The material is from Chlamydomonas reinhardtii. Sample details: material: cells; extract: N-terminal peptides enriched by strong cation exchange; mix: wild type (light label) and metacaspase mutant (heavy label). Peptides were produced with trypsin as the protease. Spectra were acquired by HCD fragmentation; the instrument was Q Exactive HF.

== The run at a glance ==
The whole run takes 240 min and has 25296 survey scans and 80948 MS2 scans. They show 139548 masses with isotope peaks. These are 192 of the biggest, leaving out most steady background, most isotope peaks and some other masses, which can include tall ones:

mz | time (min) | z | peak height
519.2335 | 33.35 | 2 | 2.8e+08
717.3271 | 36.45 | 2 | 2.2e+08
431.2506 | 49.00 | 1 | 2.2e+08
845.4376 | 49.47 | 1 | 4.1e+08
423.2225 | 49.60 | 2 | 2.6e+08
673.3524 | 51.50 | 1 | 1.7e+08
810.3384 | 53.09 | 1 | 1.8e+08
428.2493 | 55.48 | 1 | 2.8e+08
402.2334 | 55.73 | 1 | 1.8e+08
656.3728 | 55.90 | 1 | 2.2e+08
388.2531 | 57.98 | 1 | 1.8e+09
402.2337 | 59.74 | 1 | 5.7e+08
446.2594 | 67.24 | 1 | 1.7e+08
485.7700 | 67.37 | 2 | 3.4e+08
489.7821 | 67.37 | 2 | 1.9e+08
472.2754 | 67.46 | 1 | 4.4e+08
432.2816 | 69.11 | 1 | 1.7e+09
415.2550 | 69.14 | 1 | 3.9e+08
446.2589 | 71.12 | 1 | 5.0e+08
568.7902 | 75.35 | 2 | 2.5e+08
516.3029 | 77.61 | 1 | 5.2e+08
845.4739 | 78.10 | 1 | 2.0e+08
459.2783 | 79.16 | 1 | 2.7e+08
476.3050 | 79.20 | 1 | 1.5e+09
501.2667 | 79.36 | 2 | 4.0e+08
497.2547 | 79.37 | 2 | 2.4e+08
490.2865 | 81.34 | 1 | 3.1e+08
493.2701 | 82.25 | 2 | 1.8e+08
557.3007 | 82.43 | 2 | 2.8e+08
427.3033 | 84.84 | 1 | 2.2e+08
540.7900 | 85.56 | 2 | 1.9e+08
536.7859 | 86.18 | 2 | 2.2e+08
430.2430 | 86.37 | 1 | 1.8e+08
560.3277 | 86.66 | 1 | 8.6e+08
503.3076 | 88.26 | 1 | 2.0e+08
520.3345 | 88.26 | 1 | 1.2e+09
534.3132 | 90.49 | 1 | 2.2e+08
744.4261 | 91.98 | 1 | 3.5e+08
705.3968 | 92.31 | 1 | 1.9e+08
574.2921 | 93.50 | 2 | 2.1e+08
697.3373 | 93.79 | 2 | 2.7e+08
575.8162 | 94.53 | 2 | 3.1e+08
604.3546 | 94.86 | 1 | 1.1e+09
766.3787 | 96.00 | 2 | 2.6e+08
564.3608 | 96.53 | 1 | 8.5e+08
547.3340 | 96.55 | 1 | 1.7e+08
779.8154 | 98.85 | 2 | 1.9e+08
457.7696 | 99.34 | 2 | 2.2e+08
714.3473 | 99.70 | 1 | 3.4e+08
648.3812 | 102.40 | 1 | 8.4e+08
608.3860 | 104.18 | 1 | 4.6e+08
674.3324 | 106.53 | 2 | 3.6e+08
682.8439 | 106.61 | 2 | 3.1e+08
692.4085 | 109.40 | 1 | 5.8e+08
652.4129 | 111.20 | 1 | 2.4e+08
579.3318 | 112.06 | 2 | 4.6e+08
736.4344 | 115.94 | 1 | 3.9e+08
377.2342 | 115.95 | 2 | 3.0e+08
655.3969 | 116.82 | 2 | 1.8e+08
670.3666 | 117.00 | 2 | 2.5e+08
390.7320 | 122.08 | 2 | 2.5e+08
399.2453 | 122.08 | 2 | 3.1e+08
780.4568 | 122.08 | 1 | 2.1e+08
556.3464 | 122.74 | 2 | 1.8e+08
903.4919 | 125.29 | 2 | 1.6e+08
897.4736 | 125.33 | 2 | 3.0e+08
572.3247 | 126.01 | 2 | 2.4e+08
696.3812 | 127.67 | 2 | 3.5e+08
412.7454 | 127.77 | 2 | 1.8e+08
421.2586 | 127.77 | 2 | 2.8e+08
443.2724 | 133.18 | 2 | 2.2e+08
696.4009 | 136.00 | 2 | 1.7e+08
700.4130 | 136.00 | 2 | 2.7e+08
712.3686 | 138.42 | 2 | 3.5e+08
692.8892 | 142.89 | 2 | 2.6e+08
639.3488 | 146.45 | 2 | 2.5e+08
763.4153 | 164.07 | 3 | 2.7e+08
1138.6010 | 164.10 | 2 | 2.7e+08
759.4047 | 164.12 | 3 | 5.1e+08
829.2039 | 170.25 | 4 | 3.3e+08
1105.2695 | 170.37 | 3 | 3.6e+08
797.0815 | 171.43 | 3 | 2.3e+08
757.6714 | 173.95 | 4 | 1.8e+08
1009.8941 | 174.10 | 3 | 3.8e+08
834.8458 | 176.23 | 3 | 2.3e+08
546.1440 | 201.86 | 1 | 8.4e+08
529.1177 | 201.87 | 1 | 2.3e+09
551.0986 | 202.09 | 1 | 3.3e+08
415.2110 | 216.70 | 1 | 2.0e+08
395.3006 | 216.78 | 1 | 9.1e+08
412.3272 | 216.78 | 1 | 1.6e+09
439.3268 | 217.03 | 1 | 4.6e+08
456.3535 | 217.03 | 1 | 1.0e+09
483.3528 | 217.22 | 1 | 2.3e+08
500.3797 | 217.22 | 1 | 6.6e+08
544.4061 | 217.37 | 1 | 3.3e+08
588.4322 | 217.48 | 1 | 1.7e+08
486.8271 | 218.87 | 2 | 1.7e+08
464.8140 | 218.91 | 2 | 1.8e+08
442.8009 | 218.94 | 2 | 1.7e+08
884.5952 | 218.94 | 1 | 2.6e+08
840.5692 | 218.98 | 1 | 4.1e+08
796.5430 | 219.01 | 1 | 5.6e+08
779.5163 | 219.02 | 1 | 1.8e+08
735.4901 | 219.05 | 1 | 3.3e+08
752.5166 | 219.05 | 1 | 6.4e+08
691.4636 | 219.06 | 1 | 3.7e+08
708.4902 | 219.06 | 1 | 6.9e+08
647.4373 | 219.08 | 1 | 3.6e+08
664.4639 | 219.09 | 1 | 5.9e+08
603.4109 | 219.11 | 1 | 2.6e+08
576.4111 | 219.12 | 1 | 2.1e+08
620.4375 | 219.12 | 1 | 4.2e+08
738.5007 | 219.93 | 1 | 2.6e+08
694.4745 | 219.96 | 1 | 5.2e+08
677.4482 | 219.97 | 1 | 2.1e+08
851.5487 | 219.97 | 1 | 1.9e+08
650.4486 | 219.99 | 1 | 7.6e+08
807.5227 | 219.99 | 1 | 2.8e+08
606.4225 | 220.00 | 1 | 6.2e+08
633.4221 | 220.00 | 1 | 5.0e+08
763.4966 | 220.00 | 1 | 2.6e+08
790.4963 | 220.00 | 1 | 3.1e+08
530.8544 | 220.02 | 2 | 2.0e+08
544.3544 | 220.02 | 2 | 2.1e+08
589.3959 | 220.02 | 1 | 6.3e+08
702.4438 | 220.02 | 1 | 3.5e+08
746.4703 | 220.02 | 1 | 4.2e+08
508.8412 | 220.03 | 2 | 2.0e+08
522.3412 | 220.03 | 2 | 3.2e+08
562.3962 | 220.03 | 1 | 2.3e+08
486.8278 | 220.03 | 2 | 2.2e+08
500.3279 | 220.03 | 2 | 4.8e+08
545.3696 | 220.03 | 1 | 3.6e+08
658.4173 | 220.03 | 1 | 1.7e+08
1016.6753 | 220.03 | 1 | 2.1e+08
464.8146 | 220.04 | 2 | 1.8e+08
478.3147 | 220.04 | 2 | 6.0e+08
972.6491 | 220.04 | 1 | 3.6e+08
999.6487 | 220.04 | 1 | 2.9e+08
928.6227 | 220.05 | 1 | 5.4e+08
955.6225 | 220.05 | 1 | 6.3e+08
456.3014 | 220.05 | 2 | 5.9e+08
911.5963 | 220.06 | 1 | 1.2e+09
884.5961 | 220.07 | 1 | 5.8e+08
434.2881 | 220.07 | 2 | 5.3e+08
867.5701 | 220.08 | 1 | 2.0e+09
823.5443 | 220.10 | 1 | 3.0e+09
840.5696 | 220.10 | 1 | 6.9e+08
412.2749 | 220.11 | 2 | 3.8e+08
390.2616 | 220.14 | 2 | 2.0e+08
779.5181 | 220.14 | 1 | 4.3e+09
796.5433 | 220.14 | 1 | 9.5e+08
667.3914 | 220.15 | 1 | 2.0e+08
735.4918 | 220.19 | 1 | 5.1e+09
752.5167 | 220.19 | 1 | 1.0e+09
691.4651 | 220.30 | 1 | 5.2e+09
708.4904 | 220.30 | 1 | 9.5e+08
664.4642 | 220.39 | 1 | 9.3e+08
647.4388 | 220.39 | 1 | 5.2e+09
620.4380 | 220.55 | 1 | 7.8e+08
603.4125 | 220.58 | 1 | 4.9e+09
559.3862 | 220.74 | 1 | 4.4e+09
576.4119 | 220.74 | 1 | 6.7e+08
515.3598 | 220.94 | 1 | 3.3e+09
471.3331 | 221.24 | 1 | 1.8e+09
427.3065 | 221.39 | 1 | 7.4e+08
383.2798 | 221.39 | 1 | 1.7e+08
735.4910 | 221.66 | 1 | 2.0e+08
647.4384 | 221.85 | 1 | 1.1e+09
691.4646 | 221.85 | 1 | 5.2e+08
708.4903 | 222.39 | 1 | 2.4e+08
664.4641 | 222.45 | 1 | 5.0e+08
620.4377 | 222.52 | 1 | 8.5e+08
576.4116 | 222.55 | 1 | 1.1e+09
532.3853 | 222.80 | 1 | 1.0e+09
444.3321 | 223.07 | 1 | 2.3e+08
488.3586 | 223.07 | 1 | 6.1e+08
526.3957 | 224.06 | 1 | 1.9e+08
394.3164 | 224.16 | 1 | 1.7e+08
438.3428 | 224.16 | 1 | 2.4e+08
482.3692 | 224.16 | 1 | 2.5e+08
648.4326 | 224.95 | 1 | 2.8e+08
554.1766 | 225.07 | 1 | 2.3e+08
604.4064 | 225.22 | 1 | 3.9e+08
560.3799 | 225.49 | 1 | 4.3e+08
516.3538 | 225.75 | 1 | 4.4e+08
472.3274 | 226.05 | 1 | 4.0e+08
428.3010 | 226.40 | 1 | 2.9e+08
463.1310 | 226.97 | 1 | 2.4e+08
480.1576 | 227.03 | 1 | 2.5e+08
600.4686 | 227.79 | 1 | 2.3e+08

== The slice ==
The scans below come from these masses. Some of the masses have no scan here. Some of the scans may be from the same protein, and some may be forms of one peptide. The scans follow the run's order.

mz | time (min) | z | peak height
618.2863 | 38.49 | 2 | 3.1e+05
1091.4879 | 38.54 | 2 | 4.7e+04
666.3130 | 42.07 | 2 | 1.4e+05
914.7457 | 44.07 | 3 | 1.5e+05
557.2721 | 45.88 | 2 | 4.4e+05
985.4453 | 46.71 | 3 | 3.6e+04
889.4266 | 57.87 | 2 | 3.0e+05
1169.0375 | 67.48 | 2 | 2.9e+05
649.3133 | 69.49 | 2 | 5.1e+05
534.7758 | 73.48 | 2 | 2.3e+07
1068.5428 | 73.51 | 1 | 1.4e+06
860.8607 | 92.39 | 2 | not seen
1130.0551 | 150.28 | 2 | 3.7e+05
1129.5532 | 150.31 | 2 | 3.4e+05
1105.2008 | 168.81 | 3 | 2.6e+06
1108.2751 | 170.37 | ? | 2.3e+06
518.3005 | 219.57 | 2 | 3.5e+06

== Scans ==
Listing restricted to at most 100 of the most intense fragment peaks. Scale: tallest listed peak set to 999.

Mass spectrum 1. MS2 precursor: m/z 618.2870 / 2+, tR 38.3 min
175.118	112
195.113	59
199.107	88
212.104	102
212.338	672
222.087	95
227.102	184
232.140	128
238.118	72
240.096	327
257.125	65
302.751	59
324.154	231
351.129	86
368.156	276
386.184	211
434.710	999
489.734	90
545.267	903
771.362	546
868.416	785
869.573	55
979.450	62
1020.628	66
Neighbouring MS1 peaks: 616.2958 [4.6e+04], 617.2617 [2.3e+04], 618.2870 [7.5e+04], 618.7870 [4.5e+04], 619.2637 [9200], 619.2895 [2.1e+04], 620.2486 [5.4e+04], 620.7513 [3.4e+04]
Suggested sequence: (-17.03)-QQQPPEPSEGR
Confidence: very strong
From: RecQ-mediated genome instability protein 1 (CHLRE_16g653000v5, A0A2K3CSY7)
Assignments: y8^2+ at 434.710, y5 at 545.267, y8 at 868.416, y7 at 771.362, b2 at 240.096, b3 at 368.156, internal PPE at 324.154, y7^2+ at 386.184, internal PE at 227.102, y2 at 232.140, y1 at 175.118, a2 at 212.104, b2-H2O at 222.087, y9-H2O^2+ at 489.734, internal PE-CO at 199.107, b3-NH3 at 351.129, internal QQ at 257.125, y9-NH3 at 979.450, internal PP at 195.113

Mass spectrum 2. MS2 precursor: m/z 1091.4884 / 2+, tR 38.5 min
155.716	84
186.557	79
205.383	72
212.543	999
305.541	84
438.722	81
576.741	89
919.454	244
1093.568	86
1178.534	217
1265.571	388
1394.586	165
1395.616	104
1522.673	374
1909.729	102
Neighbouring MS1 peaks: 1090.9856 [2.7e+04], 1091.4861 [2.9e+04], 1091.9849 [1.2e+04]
Suggested sequence: VTASGNEGAESSGDSGTGGGGGTLR at M+1
Confidence: weak
From: cyclin-dependent kinase (FLS1, X5CMX9), if the peptide is right
Assignments: y15 at 1265.571, y18 at 1522.673, y11 at 919.454, y14 at 1178.534

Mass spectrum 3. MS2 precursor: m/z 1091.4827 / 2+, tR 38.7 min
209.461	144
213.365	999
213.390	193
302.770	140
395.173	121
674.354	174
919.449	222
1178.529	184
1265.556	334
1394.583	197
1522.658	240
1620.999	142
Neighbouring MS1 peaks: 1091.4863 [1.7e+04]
Suggested sequence: VTASGNEGAESSGDSGTGGGGGTLR at M+1
Confidence: weak
Lower-ranked matches: VTASGN(+0.98)EGAESSGDSGTGGGGGTLR - very weak
Either deamidation, or the instrument picked a heavier isotope.
From: cyclin-dependent kinase (FLS1, X5CMX9), if the peptide is right
Assignments (best match): y15 at 1265.556, y18 at 1522.658, y11 at 919.449, y14 at 1178.529, y8 at 674.354

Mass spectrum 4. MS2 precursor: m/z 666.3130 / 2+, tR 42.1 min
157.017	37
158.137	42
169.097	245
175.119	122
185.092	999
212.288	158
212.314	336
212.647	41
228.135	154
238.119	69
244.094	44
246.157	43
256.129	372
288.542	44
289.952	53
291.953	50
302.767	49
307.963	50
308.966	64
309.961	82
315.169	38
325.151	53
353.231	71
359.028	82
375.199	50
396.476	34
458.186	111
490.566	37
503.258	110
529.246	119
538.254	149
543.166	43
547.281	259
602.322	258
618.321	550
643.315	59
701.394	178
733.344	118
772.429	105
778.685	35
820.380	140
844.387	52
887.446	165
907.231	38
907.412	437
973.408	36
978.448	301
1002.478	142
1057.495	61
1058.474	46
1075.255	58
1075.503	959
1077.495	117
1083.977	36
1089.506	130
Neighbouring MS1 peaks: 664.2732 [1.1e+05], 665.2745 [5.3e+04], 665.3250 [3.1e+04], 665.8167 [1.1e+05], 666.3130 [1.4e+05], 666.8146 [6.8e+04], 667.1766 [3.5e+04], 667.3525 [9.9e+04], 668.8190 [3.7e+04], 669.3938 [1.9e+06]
Suggested sequence: GANSDDAVVQEAR
Confidence: very strong
From: S-adenosyl-L-methionine-dependent methyltransferase (CHLRE_11g478300v5, A0A2K3D8H7)
Assignments: y5 at 602.322, y6 at 701.394, y8 at 887.446, y9 at 1002.478, y10 at 1089.506, y1 at 175.119, y4 at 503.258, y7 at 772.429, y3 at 375.199, y2 at 246.157, b6-NH3 at 543.166

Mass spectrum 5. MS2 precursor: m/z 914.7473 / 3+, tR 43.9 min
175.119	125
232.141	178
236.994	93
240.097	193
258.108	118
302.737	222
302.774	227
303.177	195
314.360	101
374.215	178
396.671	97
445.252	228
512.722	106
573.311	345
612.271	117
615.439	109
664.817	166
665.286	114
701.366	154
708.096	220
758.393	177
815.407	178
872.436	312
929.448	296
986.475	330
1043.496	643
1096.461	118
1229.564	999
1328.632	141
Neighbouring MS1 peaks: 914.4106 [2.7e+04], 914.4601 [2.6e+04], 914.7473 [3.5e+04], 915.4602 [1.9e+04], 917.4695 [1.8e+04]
Suggested sequence: EQEAATAGGGGGGAGGGGAVGEGGGGGGGAGAAAAGR at M+1
Confidence: strong
From: Uncharacterized protein (CHLRE_08g361250v5, A0A2K3DGH7)
Assignments: y17 at 1229.564, y15 at 1043.496, y7 at 573.311, y14 at 986.475, y12 at 872.436, y13 at 929.448, y5 at 445.252, y3 at 303.177, b2-H2O at 240.097, y4 at 374.215, y2 at 232.141, y11 at 815.407, y10 at 758.393, y18^2+ at 664.817, y9 at 701.366, y18 at 1328.632, y1 at 175.119, b14-H2O at 1096.461, b2 at 258.108, b6-H2O at 612.271

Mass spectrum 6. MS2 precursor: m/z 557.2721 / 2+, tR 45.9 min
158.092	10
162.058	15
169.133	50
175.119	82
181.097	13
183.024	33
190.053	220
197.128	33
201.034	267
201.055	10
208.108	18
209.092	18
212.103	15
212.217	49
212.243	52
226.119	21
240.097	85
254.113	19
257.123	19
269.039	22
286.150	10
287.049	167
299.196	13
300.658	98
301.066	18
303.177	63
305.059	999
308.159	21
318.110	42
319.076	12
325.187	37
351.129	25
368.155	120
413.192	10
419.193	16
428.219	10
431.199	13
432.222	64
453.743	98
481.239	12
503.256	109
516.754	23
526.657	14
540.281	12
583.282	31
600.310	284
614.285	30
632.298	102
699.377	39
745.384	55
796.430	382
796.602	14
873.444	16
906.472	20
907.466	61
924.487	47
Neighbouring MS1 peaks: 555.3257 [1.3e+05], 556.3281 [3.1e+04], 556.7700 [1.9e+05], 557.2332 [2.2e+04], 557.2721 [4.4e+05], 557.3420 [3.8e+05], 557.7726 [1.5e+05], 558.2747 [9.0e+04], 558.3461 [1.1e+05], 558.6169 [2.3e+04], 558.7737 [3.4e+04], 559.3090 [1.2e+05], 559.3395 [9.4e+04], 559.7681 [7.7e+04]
Suggested sequence: (+42.01)-M(+15.99)QPVPAGAER
Confidence: very strong
From: Snurportin-1 (CHLRE_16g666000v5, A0A2K3CTV5)
Assignments: y8 at 796.430, y6 at 600.310, b1 at 190.053, y5 at 503.256, y9-H2O^2+ at 453.743, y6^2+ at 300.658, y1 at 175.119, y4 at 432.222, y9-NH3 at 907.466, y9 at 924.487, b2 at 318.110, y7 at 699.377, internal QPV at 325.187, y6-NH3 at 583.282, internal PAG at 226.119, y9-H2O at 906.472, b2-CH4SO at 254.113, a1 at 162.058, y1-NH3 at 158.092, y2-H2O at 286.150

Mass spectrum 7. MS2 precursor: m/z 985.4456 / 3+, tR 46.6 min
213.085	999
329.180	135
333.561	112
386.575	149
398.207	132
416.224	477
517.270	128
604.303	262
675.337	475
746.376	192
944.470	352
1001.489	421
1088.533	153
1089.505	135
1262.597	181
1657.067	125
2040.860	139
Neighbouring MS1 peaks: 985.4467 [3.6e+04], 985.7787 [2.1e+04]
Suggested sequence: VAASPQATADSGNSSSSSSSSSGPTAASTPSGR
Confidence: strong
From: Uncharacterized protein (CHLRE_03g165550v5, A0A2K3DWP5)
Assignments: y4 at 416.224, y7 at 675.337, y11 at 1001.489, y10 at 944.470, y6 at 604.303, y8 at 746.376, y14 at 1262.597, y12 at 1088.533, b4 at 329.180, y4-H2O at 398.207, y5 at 517.270

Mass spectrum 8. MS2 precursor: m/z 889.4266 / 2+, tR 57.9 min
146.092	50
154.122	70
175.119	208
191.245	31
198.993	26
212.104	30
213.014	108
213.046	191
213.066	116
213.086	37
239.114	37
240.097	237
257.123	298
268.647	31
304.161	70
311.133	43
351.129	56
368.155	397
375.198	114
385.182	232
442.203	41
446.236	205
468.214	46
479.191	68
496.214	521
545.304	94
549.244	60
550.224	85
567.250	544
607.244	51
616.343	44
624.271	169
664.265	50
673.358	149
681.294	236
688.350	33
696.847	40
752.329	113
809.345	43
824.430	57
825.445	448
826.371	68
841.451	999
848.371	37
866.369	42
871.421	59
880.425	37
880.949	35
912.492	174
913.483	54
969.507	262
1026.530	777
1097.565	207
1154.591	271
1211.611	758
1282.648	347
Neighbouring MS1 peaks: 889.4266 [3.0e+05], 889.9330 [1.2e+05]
Suggested sequence: (-17.03)-QQQQAGGAGGAPAGAVAAER
Confidence: very strong
From: RRM domain-containing protein (CHLRE_09g398030v5, A0A2K3DEQ3)
Assignments: y9 at 841.451, y12 at 1026.530, y15 at 1211.611, b5 at 567.250, b4 at 496.214, b3 at 368.155, y16 at 1282.648, internal QQ at 257.123, y14 at 1154.591, y11 at 969.507, b2 at 240.097, b7 at 681.294, internal QQQ at 385.182, y1 at 175.119, y13 at 1097.565, y4 at 446.236, y10 at 912.492, b6 at 624.271, y7 at 673.358, y3 at 375.198, b8 at 752.329, y5 at 545.304, b5-NH3 at 550.224, y2 at 304.161, b4-NH3 at 479.191, b5-H2O at 549.244, y9-NH3 at 824.430, b3-NH3 at 351.129, b6-NH3 at 607.244, b7-NH3 at 664.265, y6 at 616.343, b9 at 809.345, b10 at 866.369, y17-H2O^2+ at 696.847, prec-H2O^2+ at 880.425, b10-H2O at 848.371, a2 at 212.104

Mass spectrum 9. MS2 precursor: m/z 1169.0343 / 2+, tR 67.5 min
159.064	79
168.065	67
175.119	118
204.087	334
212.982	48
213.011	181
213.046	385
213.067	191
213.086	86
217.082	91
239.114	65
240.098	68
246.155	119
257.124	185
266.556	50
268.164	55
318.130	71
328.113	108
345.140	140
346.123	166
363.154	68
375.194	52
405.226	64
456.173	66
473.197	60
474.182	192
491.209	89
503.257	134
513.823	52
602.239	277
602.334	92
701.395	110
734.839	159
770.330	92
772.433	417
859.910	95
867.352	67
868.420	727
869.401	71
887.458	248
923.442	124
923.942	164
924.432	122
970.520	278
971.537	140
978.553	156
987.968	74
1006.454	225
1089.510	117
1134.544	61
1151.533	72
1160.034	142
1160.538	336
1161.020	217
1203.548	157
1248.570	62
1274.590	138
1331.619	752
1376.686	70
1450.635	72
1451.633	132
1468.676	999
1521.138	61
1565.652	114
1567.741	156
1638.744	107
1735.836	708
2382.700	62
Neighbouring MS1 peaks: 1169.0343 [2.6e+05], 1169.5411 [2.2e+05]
Compared with scan 4, the neutral mass is about 1005.44 Da heavier. The peaks in common include scan 4's y2, y3, y4, y5, y6, y7, y8 and y10.
Suggested sequence: (+42.01)-SSEQQPAVHGANSDDAVVQEAR
Confidence: very strong
From: S-adenosyl-L-methionine-dependent methyltransferase (CHLRE_11g478300v5, A0A2K3D8H7)
Assignments: y14 at 1468.676, y13 at 1331.619, y17^2+ at 868.420, y17 at 1735.836, y7 at 772.433, prec-NH3^2+ at 1160.538, b5 at 602.239, y8 at 887.458, b9 at 1006.454, b4 at 474.182, internal QQ at 257.124, b3 at 346.123, y18-NH3^2+ at 923.942, y14^2+ at 734.839, y11 at 1203.548, y15 at 1567.741, prec-H2O^2+ at 1160.034, internal SEQ at 345.140, y12 at 1274.590, y4 at 503.257, y14-NH3 at 1451.633, y18-H2O^2+ at 923.442, y2 at 246.155, y1 at 175.119, y10 at 1089.510, b15 at 1565.652, y6 at 701.395, b3-H2O at 328.113, y17-NH3^2+ at 859.910, b7 at 770.330, y5 at 602.334, b2 at 217.082, y19-NH3^2+ at 987.968, b14 at 1450.635, b8 at 869.401, a3 at 318.130, b4-H2O at 456.173, internal PAVH at 405.226, b12 at 1248.570, internal SEQQ at 473.197, internal PAV at 268.164, y3 at 375.194

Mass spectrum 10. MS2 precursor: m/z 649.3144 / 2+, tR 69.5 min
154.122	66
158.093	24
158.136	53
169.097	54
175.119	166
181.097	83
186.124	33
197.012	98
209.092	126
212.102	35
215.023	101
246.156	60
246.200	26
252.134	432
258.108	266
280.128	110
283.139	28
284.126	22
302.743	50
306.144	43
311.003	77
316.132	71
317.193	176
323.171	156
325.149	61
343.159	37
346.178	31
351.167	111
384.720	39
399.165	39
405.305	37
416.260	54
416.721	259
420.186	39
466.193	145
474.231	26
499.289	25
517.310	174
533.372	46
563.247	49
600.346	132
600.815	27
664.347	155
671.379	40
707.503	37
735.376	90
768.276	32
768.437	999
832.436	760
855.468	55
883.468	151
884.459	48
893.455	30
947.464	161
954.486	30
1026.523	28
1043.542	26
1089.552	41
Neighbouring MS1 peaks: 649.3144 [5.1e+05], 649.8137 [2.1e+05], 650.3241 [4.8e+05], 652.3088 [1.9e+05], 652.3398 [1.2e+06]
Suggested sequence: (-17.03)-QPAADPAM(+15.99)TVAAR
Confidence: very strong
From: RecQ-mediated genome instability protein 1 (CHLRE_16g653000v5, A0A2K3CSY7)
Assignments: y8-CH4SO at 768.437, y8 at 832.436, a3 at 252.134, internal AAD at 258.108, y8^2+ at 416.721, y3 at 317.193, y5 at 517.310, y1 at 175.119, y9 at 947.464, a4 at 323.171, y6 at 664.347, y9-CH4SO at 883.468, b5 at 466.193, y6-CH4SO at 600.346, b2 at 209.092, b4 at 351.167, b3 at 280.128, y7 at 735.376, a2 at 181.097, internal PAM(+15.99) at 316.132, y2 at 246.156, internal PA at 169.097, y4 at 416.260, b6 at 563.247, y8-CH4SO^2+ at 384.720, y9^2+ at 474.231, y1-NH3 at 158.093, internal ADP at 284.126

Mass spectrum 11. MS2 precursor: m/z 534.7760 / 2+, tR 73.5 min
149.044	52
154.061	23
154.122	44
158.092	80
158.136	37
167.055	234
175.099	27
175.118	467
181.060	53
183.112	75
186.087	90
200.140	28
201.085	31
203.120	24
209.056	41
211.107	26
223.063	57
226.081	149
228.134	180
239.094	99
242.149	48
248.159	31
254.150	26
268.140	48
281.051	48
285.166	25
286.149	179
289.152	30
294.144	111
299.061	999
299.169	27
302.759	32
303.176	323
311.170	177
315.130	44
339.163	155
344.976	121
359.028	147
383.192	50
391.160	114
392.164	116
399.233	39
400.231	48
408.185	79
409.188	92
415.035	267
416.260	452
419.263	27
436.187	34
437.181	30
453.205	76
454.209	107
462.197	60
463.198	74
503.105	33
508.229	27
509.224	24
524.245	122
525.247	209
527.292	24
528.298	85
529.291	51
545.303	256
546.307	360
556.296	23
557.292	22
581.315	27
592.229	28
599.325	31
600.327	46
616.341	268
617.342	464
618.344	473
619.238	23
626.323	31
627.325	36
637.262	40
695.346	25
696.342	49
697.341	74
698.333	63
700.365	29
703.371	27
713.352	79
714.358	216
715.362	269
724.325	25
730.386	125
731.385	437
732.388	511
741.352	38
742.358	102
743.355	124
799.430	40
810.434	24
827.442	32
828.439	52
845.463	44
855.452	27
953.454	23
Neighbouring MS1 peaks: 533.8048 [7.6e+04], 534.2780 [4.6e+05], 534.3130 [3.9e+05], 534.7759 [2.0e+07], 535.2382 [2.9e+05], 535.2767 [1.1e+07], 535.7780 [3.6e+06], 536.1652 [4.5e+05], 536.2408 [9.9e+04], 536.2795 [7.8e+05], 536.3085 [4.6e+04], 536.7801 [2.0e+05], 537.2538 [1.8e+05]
Suggested sequence: (-17.03)-QNLNAEIQR
Confidence: very strong
From: Prefoldin subunit 5 (CHLRE_12g523150v5, A0A2K3D482)
Assignments: y1 at 175.118, y3 at 416.260, y2 at 303.176, y5 at 616.341, y4 at 545.303, y2-NH3 at 286.149, a3 at 311.170, b3 at 339.163, b2 at 226.081, y6 at 730.386, b5 at 524.245, y1-NH3 at 158.092, y6-NH3 at 713.352, b4 at 453.205, internal NAE at 315.130, b2-NH3 at 209.056, y3-NH3 at 399.233, internal LNA at 299.169, y2-H2O at 285.166, y4-H2O at 527.292

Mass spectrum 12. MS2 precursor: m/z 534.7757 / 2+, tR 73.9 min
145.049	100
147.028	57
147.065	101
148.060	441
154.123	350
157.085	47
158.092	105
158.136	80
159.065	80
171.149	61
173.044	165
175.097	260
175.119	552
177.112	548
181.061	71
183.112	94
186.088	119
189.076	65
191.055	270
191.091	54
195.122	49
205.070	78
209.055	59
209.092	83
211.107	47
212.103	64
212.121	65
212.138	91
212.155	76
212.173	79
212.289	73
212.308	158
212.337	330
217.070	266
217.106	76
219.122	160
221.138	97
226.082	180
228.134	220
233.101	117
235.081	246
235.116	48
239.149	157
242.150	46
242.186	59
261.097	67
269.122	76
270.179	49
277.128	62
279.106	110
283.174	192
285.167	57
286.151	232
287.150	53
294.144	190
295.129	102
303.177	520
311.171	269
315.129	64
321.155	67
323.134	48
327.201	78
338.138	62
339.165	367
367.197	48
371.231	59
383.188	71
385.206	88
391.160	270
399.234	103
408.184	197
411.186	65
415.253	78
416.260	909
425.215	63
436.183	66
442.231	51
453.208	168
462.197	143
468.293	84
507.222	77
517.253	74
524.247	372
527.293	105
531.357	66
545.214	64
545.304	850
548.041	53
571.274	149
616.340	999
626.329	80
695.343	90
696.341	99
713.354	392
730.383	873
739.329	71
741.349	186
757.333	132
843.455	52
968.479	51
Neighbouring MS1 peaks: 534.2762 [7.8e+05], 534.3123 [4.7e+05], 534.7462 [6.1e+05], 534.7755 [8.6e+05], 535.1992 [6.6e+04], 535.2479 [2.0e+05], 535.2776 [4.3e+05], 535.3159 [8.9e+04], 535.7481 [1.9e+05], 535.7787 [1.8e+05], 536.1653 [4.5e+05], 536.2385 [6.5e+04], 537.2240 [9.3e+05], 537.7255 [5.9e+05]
The same precursor as scan 11 and at about the same time. Recurring here: scan 11's b4, b5, y1, y2, y3, y4, y5 and y6.
Suggested sequence: (-17.03)-QNLNAEIQR
Confidence: very strong
From: Prefoldin subunit 5 (CHLRE_12g523150v5, A0A2K3D482)
Assignments: y5 at 616.340, y3 at 416.260, y6 at 730.383, y4 at 545.304, y1 at 175.119, y2 at 303.177, y6-NH3 at 713.354, b5 at 524.247, b3 at 339.165, a3 at 311.171, y2-NH3 at 286.151, internal NL at 228.134, b2 at 226.082, b4 at 453.208, internal NA at 186.088, y4-H2O at 527.293, y1-NH3 at 158.092, y3-NH3 at 399.234, b5-NH3 at 507.222, b3-H2O at 321.155, b4-NH3 at 436.183, internal NAE at 315.129, a4 at 425.215, b2-NH3 at 209.055, y2-H2O at 285.167, internal AEIQ at 442.231, internal IQ at 242.150

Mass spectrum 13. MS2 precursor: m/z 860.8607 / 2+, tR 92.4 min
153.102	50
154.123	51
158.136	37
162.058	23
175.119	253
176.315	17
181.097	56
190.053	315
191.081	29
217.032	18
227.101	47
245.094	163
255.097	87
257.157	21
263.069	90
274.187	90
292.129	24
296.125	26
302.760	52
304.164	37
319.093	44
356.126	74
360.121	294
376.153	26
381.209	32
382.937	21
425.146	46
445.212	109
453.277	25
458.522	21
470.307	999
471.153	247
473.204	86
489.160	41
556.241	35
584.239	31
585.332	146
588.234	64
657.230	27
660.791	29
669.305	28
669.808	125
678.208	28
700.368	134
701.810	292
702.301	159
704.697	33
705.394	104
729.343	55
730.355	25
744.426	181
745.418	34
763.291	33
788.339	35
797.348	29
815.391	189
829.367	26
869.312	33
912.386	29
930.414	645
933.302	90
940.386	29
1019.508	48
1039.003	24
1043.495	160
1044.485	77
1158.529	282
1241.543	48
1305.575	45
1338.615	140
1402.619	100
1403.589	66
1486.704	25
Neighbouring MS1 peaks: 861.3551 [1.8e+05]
Suggested sequence: (+42.01)-M(+15.99)EPM(+15.99)DIDDDDPVVR
Confidence: very strong
From: Uncharacterized protein (CHLRE_10g454650v5, A0A2K3DBE4)
Assignments: y4 at 470.307, y8 at 930.414, b1 at 190.053, internal PM(+15.99)D at 360.121, y12^2+ at 701.810, y10 at 1158.529, y1 at 175.119, y7 at 815.391, internal PM(+15.99) at 245.094, y9 at 1043.495, y5 at 585.332, y12-CH4SO at 1338.615, y6 at 700.368, y12-CH4SO^2+ at 669.808, y12 at 1402.619, y2 at 274.187, internal M(+15.99)D at 263.069, b2-CH4SO at 255.097, internal PM(+15.99)DI at 473.204, internal PM(+15.99)DID at 588.234, internal EP at 227.101, y11 at 1305.575, b2 at 319.093, internal EPM(+15.99)D at 489.160, b5 at 678.208, internal M(+15.99)DI at 376.153, y4-NH3 at 453.277, a1 at 162.058, y2-NH3 at 257.157

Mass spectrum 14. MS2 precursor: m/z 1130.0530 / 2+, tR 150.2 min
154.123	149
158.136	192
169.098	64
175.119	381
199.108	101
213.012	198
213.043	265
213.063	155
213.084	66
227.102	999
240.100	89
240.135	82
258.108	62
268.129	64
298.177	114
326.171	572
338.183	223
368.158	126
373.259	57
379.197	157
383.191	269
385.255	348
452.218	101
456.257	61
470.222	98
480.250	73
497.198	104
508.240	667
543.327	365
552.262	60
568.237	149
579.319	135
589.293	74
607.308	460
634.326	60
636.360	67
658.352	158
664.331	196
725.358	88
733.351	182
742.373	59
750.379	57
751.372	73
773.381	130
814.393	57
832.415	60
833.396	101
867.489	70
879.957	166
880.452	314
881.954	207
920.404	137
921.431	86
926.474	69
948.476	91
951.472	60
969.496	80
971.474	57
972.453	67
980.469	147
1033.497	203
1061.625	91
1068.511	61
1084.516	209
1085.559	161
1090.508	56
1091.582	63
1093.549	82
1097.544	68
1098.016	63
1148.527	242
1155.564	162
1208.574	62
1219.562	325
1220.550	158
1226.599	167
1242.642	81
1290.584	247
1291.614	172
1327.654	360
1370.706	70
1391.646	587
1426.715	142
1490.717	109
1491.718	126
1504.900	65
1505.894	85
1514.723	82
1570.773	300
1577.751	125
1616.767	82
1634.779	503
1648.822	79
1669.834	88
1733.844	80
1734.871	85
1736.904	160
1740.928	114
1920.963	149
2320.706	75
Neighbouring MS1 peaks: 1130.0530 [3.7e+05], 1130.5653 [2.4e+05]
Suggested sequence: QGLPEVGSVTAADIM(+15.99)DDGTPIR at M+1
Confidence: strong
From: 5-oxoprolinase (CHLRE_07g325748v5, A0A2K3DJF9)
Assignments: b5-NH3 at 508.240, y13 at 1391.646, internal PEV at 326.171, y16 at 1634.779, b6-NH3 at 607.308, y1 at 175.119, y5 at 543.327, y13-CH4SO at 1327.654, y3 at 385.255, y11 at 1219.562, y16-CH4SO at 1570.773, internal PEVG at 383.191, y12 at 1290.584, y10 at 1148.527, y9 at 1033.497, b7-NH3 at 664.331, y12-CH4SO at 1226.599, y11-CH4SO at 1155.564, y6 at 658.352, b4-NH3 at 379.197, y19^2+ at 980.469, y14-CH4SO at 1426.715, y8 at 920.404, y7 at 773.381, y14 iso1 at 1491.718, y15 at 1577.751, y14 at 1490.717, internal PEVGS at 470.222, y19-CH4SO^2+ at 948.476, y17-CH4SO at 1669.834, y16-H2O at 1616.767, b12-NH3 at 1093.549, y17 at 1733.844, y9-CH4SO at 969.496, b8-NH3 at 751.372, internal AAD at 258.108, b13-NH3 at 1208.574, b10-NH3 at 951.472, y19-H2O^2+ at 971.474, b8-H2O at 750.379

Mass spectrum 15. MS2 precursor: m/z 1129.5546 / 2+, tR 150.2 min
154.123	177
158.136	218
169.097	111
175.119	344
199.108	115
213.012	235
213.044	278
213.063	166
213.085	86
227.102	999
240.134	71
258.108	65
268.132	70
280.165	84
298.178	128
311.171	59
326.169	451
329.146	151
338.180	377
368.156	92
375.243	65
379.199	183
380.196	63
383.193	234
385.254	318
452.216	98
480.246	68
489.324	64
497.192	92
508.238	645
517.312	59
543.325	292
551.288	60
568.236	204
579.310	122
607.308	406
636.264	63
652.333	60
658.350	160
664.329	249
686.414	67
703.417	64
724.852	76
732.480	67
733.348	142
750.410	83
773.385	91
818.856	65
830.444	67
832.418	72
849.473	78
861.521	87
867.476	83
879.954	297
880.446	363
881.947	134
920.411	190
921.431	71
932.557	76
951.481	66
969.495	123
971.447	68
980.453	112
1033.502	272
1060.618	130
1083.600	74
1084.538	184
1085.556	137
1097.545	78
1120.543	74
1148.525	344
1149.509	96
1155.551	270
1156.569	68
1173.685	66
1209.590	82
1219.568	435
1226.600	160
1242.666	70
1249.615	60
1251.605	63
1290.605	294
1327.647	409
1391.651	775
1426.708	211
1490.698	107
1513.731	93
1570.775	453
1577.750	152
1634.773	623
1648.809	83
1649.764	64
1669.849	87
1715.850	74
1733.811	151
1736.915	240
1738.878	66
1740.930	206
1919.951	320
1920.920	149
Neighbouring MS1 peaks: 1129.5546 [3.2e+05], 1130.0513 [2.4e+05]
Suggested sequence: QGLPEVGSVTAADIM(+15.99)DDGTPIR
Confidence: very strong
From: 5-oxoprolinase (CHLRE_07g325748v5, A0A2K3DJF9)
Assignments: y13 at 1391.651, b5-NH3 at 508.238, y16 at 1634.773, y16-CH4SO at 1570.775, internal PEV at 326.169, y11 at 1219.568, y13-CH4SO at 1327.647, b6-NH3 at 607.308, y1 at 175.119, y10 at 1148.525, y3 at 385.254, y12 at 1290.605, y5 at 543.325, y9 at 1033.502, b7-NH3 at 664.329, internal PEVG at 383.193, y14-CH4SO at 1426.708, y8 at 920.411, b4-NH3 at 379.199, y12-CH4SO at 1226.600, y6 at 658.350, y15 at 1577.750, y17 at 1733.811, y9-CH4SO at 969.495, y19^2+ at 980.453, y14 at 1490.698, y7 at 773.385, y17-CH4SO at 1669.849, prec-CH4SO^2+ at 1097.545, y17-H2O at 1715.850, prec-H2O^2+ at 1120.543, y19-H2O^2+ at 971.447, b10-NH3 at 951.481, internal AAD at 258.108

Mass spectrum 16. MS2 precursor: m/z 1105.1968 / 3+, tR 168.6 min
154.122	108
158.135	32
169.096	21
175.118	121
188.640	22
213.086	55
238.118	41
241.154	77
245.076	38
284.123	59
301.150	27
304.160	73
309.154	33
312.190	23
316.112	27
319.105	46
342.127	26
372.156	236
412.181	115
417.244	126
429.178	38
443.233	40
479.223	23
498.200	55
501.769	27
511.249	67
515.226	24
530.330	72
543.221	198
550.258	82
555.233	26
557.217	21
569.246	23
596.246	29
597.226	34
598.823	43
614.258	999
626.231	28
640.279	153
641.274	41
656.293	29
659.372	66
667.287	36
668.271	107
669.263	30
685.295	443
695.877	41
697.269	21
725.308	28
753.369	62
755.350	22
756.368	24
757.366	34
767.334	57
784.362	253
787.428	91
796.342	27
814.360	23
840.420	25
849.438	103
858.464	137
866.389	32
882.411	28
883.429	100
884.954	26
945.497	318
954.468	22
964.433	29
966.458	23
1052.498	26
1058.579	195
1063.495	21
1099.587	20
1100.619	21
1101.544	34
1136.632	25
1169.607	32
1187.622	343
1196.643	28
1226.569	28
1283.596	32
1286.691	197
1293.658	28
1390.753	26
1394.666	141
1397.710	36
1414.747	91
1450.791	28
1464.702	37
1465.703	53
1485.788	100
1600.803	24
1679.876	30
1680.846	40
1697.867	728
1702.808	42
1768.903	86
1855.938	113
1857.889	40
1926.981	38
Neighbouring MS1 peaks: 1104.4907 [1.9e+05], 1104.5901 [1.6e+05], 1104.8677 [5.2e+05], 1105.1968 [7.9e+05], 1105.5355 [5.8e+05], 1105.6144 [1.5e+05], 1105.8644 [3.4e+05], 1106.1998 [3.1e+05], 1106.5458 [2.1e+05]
Suggested sequence: QLMGNAAVVADESTASAPDAQVELSAQEILER
Confidence: strong
From: Protein phosphatase (CHLRE_06g256300v5, A8HY41)
Assignments: y15 at 1697.867, y10 at 1187.622, y8 at 945.497, y11 at 1286.691, y9 at 1058.579, y7 at 858.464, y3 at 417.244, y1 at 175.118, internal PDAQ at 412.181, y17 at 1855.938, y15^2+ at 849.438, y13 at 1485.788, y12 at 1414.747, y6 at 787.428, y16 at 1768.903, y2 at 304.160, y4 at 530.330, internal PDAQV at 511.249, y5 at 659.372, internal APD at 284.123, y15-NH3 at 1680.846, y18 at 1926.981, y10-H2O at 1169.607, internal ADE at 316.112, y16^2+ at 884.954, y14 at 1600.803

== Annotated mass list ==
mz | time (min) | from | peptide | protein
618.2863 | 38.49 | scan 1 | (-17.03)-QQQPPEPSEGR | RecQ-mediated genome instability protein 1 (A0A2K3CSY7)
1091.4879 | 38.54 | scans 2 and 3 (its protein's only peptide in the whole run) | VTASGNEGAESSGDSGTGGGGGTLR at M+1 (uncertain) | FLS1, if the peptide is right (rests on one peptide)
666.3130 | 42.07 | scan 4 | GANSDDAVVQEAR | S-adenosyl-L-methionine-dependent methyltransferase (A0A2K3D8H7)
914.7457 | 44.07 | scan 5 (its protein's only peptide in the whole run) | EQEAATAGGGGGGAGGGGAVGEGGGGGGGAGAAAAGR at M+1 | Uncharacterized protein (A0A2K3DGH7) (rests on one peptide)
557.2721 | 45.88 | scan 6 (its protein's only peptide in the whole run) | (+42.01)-M(+15.99)QPVPAGAER | Snurportin-1 (A0A2K3CTV5) (rests on one peptide)
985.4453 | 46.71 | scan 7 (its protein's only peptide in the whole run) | VAASPQATADSGNSSSSSSSSSGPTAASTPSGR | Uncharacterized protein (A0A2K3DWP5) (rests on one peptide)
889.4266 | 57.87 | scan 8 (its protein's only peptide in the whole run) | (-17.03)-QQQQAGGAGGAPAGAVAAER | RRM domain-containing protein (A0A2K3DEQ3) (rests on one peptide)
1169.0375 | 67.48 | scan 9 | (+42.01)-SSEQQPAVHGANSDDAVVQEAR | S-adenosyl-L-methionine-dependent methyltransferase (A0A2K3D8H7)
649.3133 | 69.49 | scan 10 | (-17.03)-QPAADPAM(+15.99)TVAAR | RecQ-mediated genome instability protein 1 (A0A2K3CSY7)
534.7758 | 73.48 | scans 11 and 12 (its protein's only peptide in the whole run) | (-17.03)-QNLNAEIQR | Prefoldin subunit 5 (A0A2K3D482) (rests on one peptide)
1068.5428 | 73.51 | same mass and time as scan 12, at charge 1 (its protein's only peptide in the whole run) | (-17.03)-QNLNAEIQR | Prefoldin subunit 5 (A0A2K3D482) (rests on one peptide)
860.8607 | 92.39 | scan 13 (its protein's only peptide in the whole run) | (+42.01)-M(+15.99)EPM(+15.99)DIDDDDPVVR | Uncharacterized protein (A0A2K3DBE4) (rests on one peptide)
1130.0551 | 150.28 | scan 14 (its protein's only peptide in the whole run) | QGLPEVGSVTAADIM(+15.99)DDGTPIR at M+1 | 5-oxoprolinase (A0A2K3DJF9) (rests on one peptide)
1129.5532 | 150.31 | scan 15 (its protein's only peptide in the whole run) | QGLPEVGSVTAADIM(+15.99)DDGTPIR | 5-oxoprolinase (A0A2K3DJF9) (rests on one peptide)
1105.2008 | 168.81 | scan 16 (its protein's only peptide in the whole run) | QLMGNAAVVADESTASAPDAQVELSAQEILER | Protein phosphatase (A8HY41) (rests on one peptide)
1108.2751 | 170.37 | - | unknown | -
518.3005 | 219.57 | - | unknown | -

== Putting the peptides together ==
- Scans 1 and 10: 2 peptides of RecQ-mediated genome instability protein 1 (CHLRE_16g653000v5, A0A2K3CSY7). These scans cover residues 655-665 and 736-748 of its 867 residues.
- Scans 4 and 9: 2 peptides of S-adenosyl-L-methionine-dependent methyltransferase (CHLRE_11g478300v5, A0A2K3D8H7). These scans cover residues 2-23 of its 329 residues.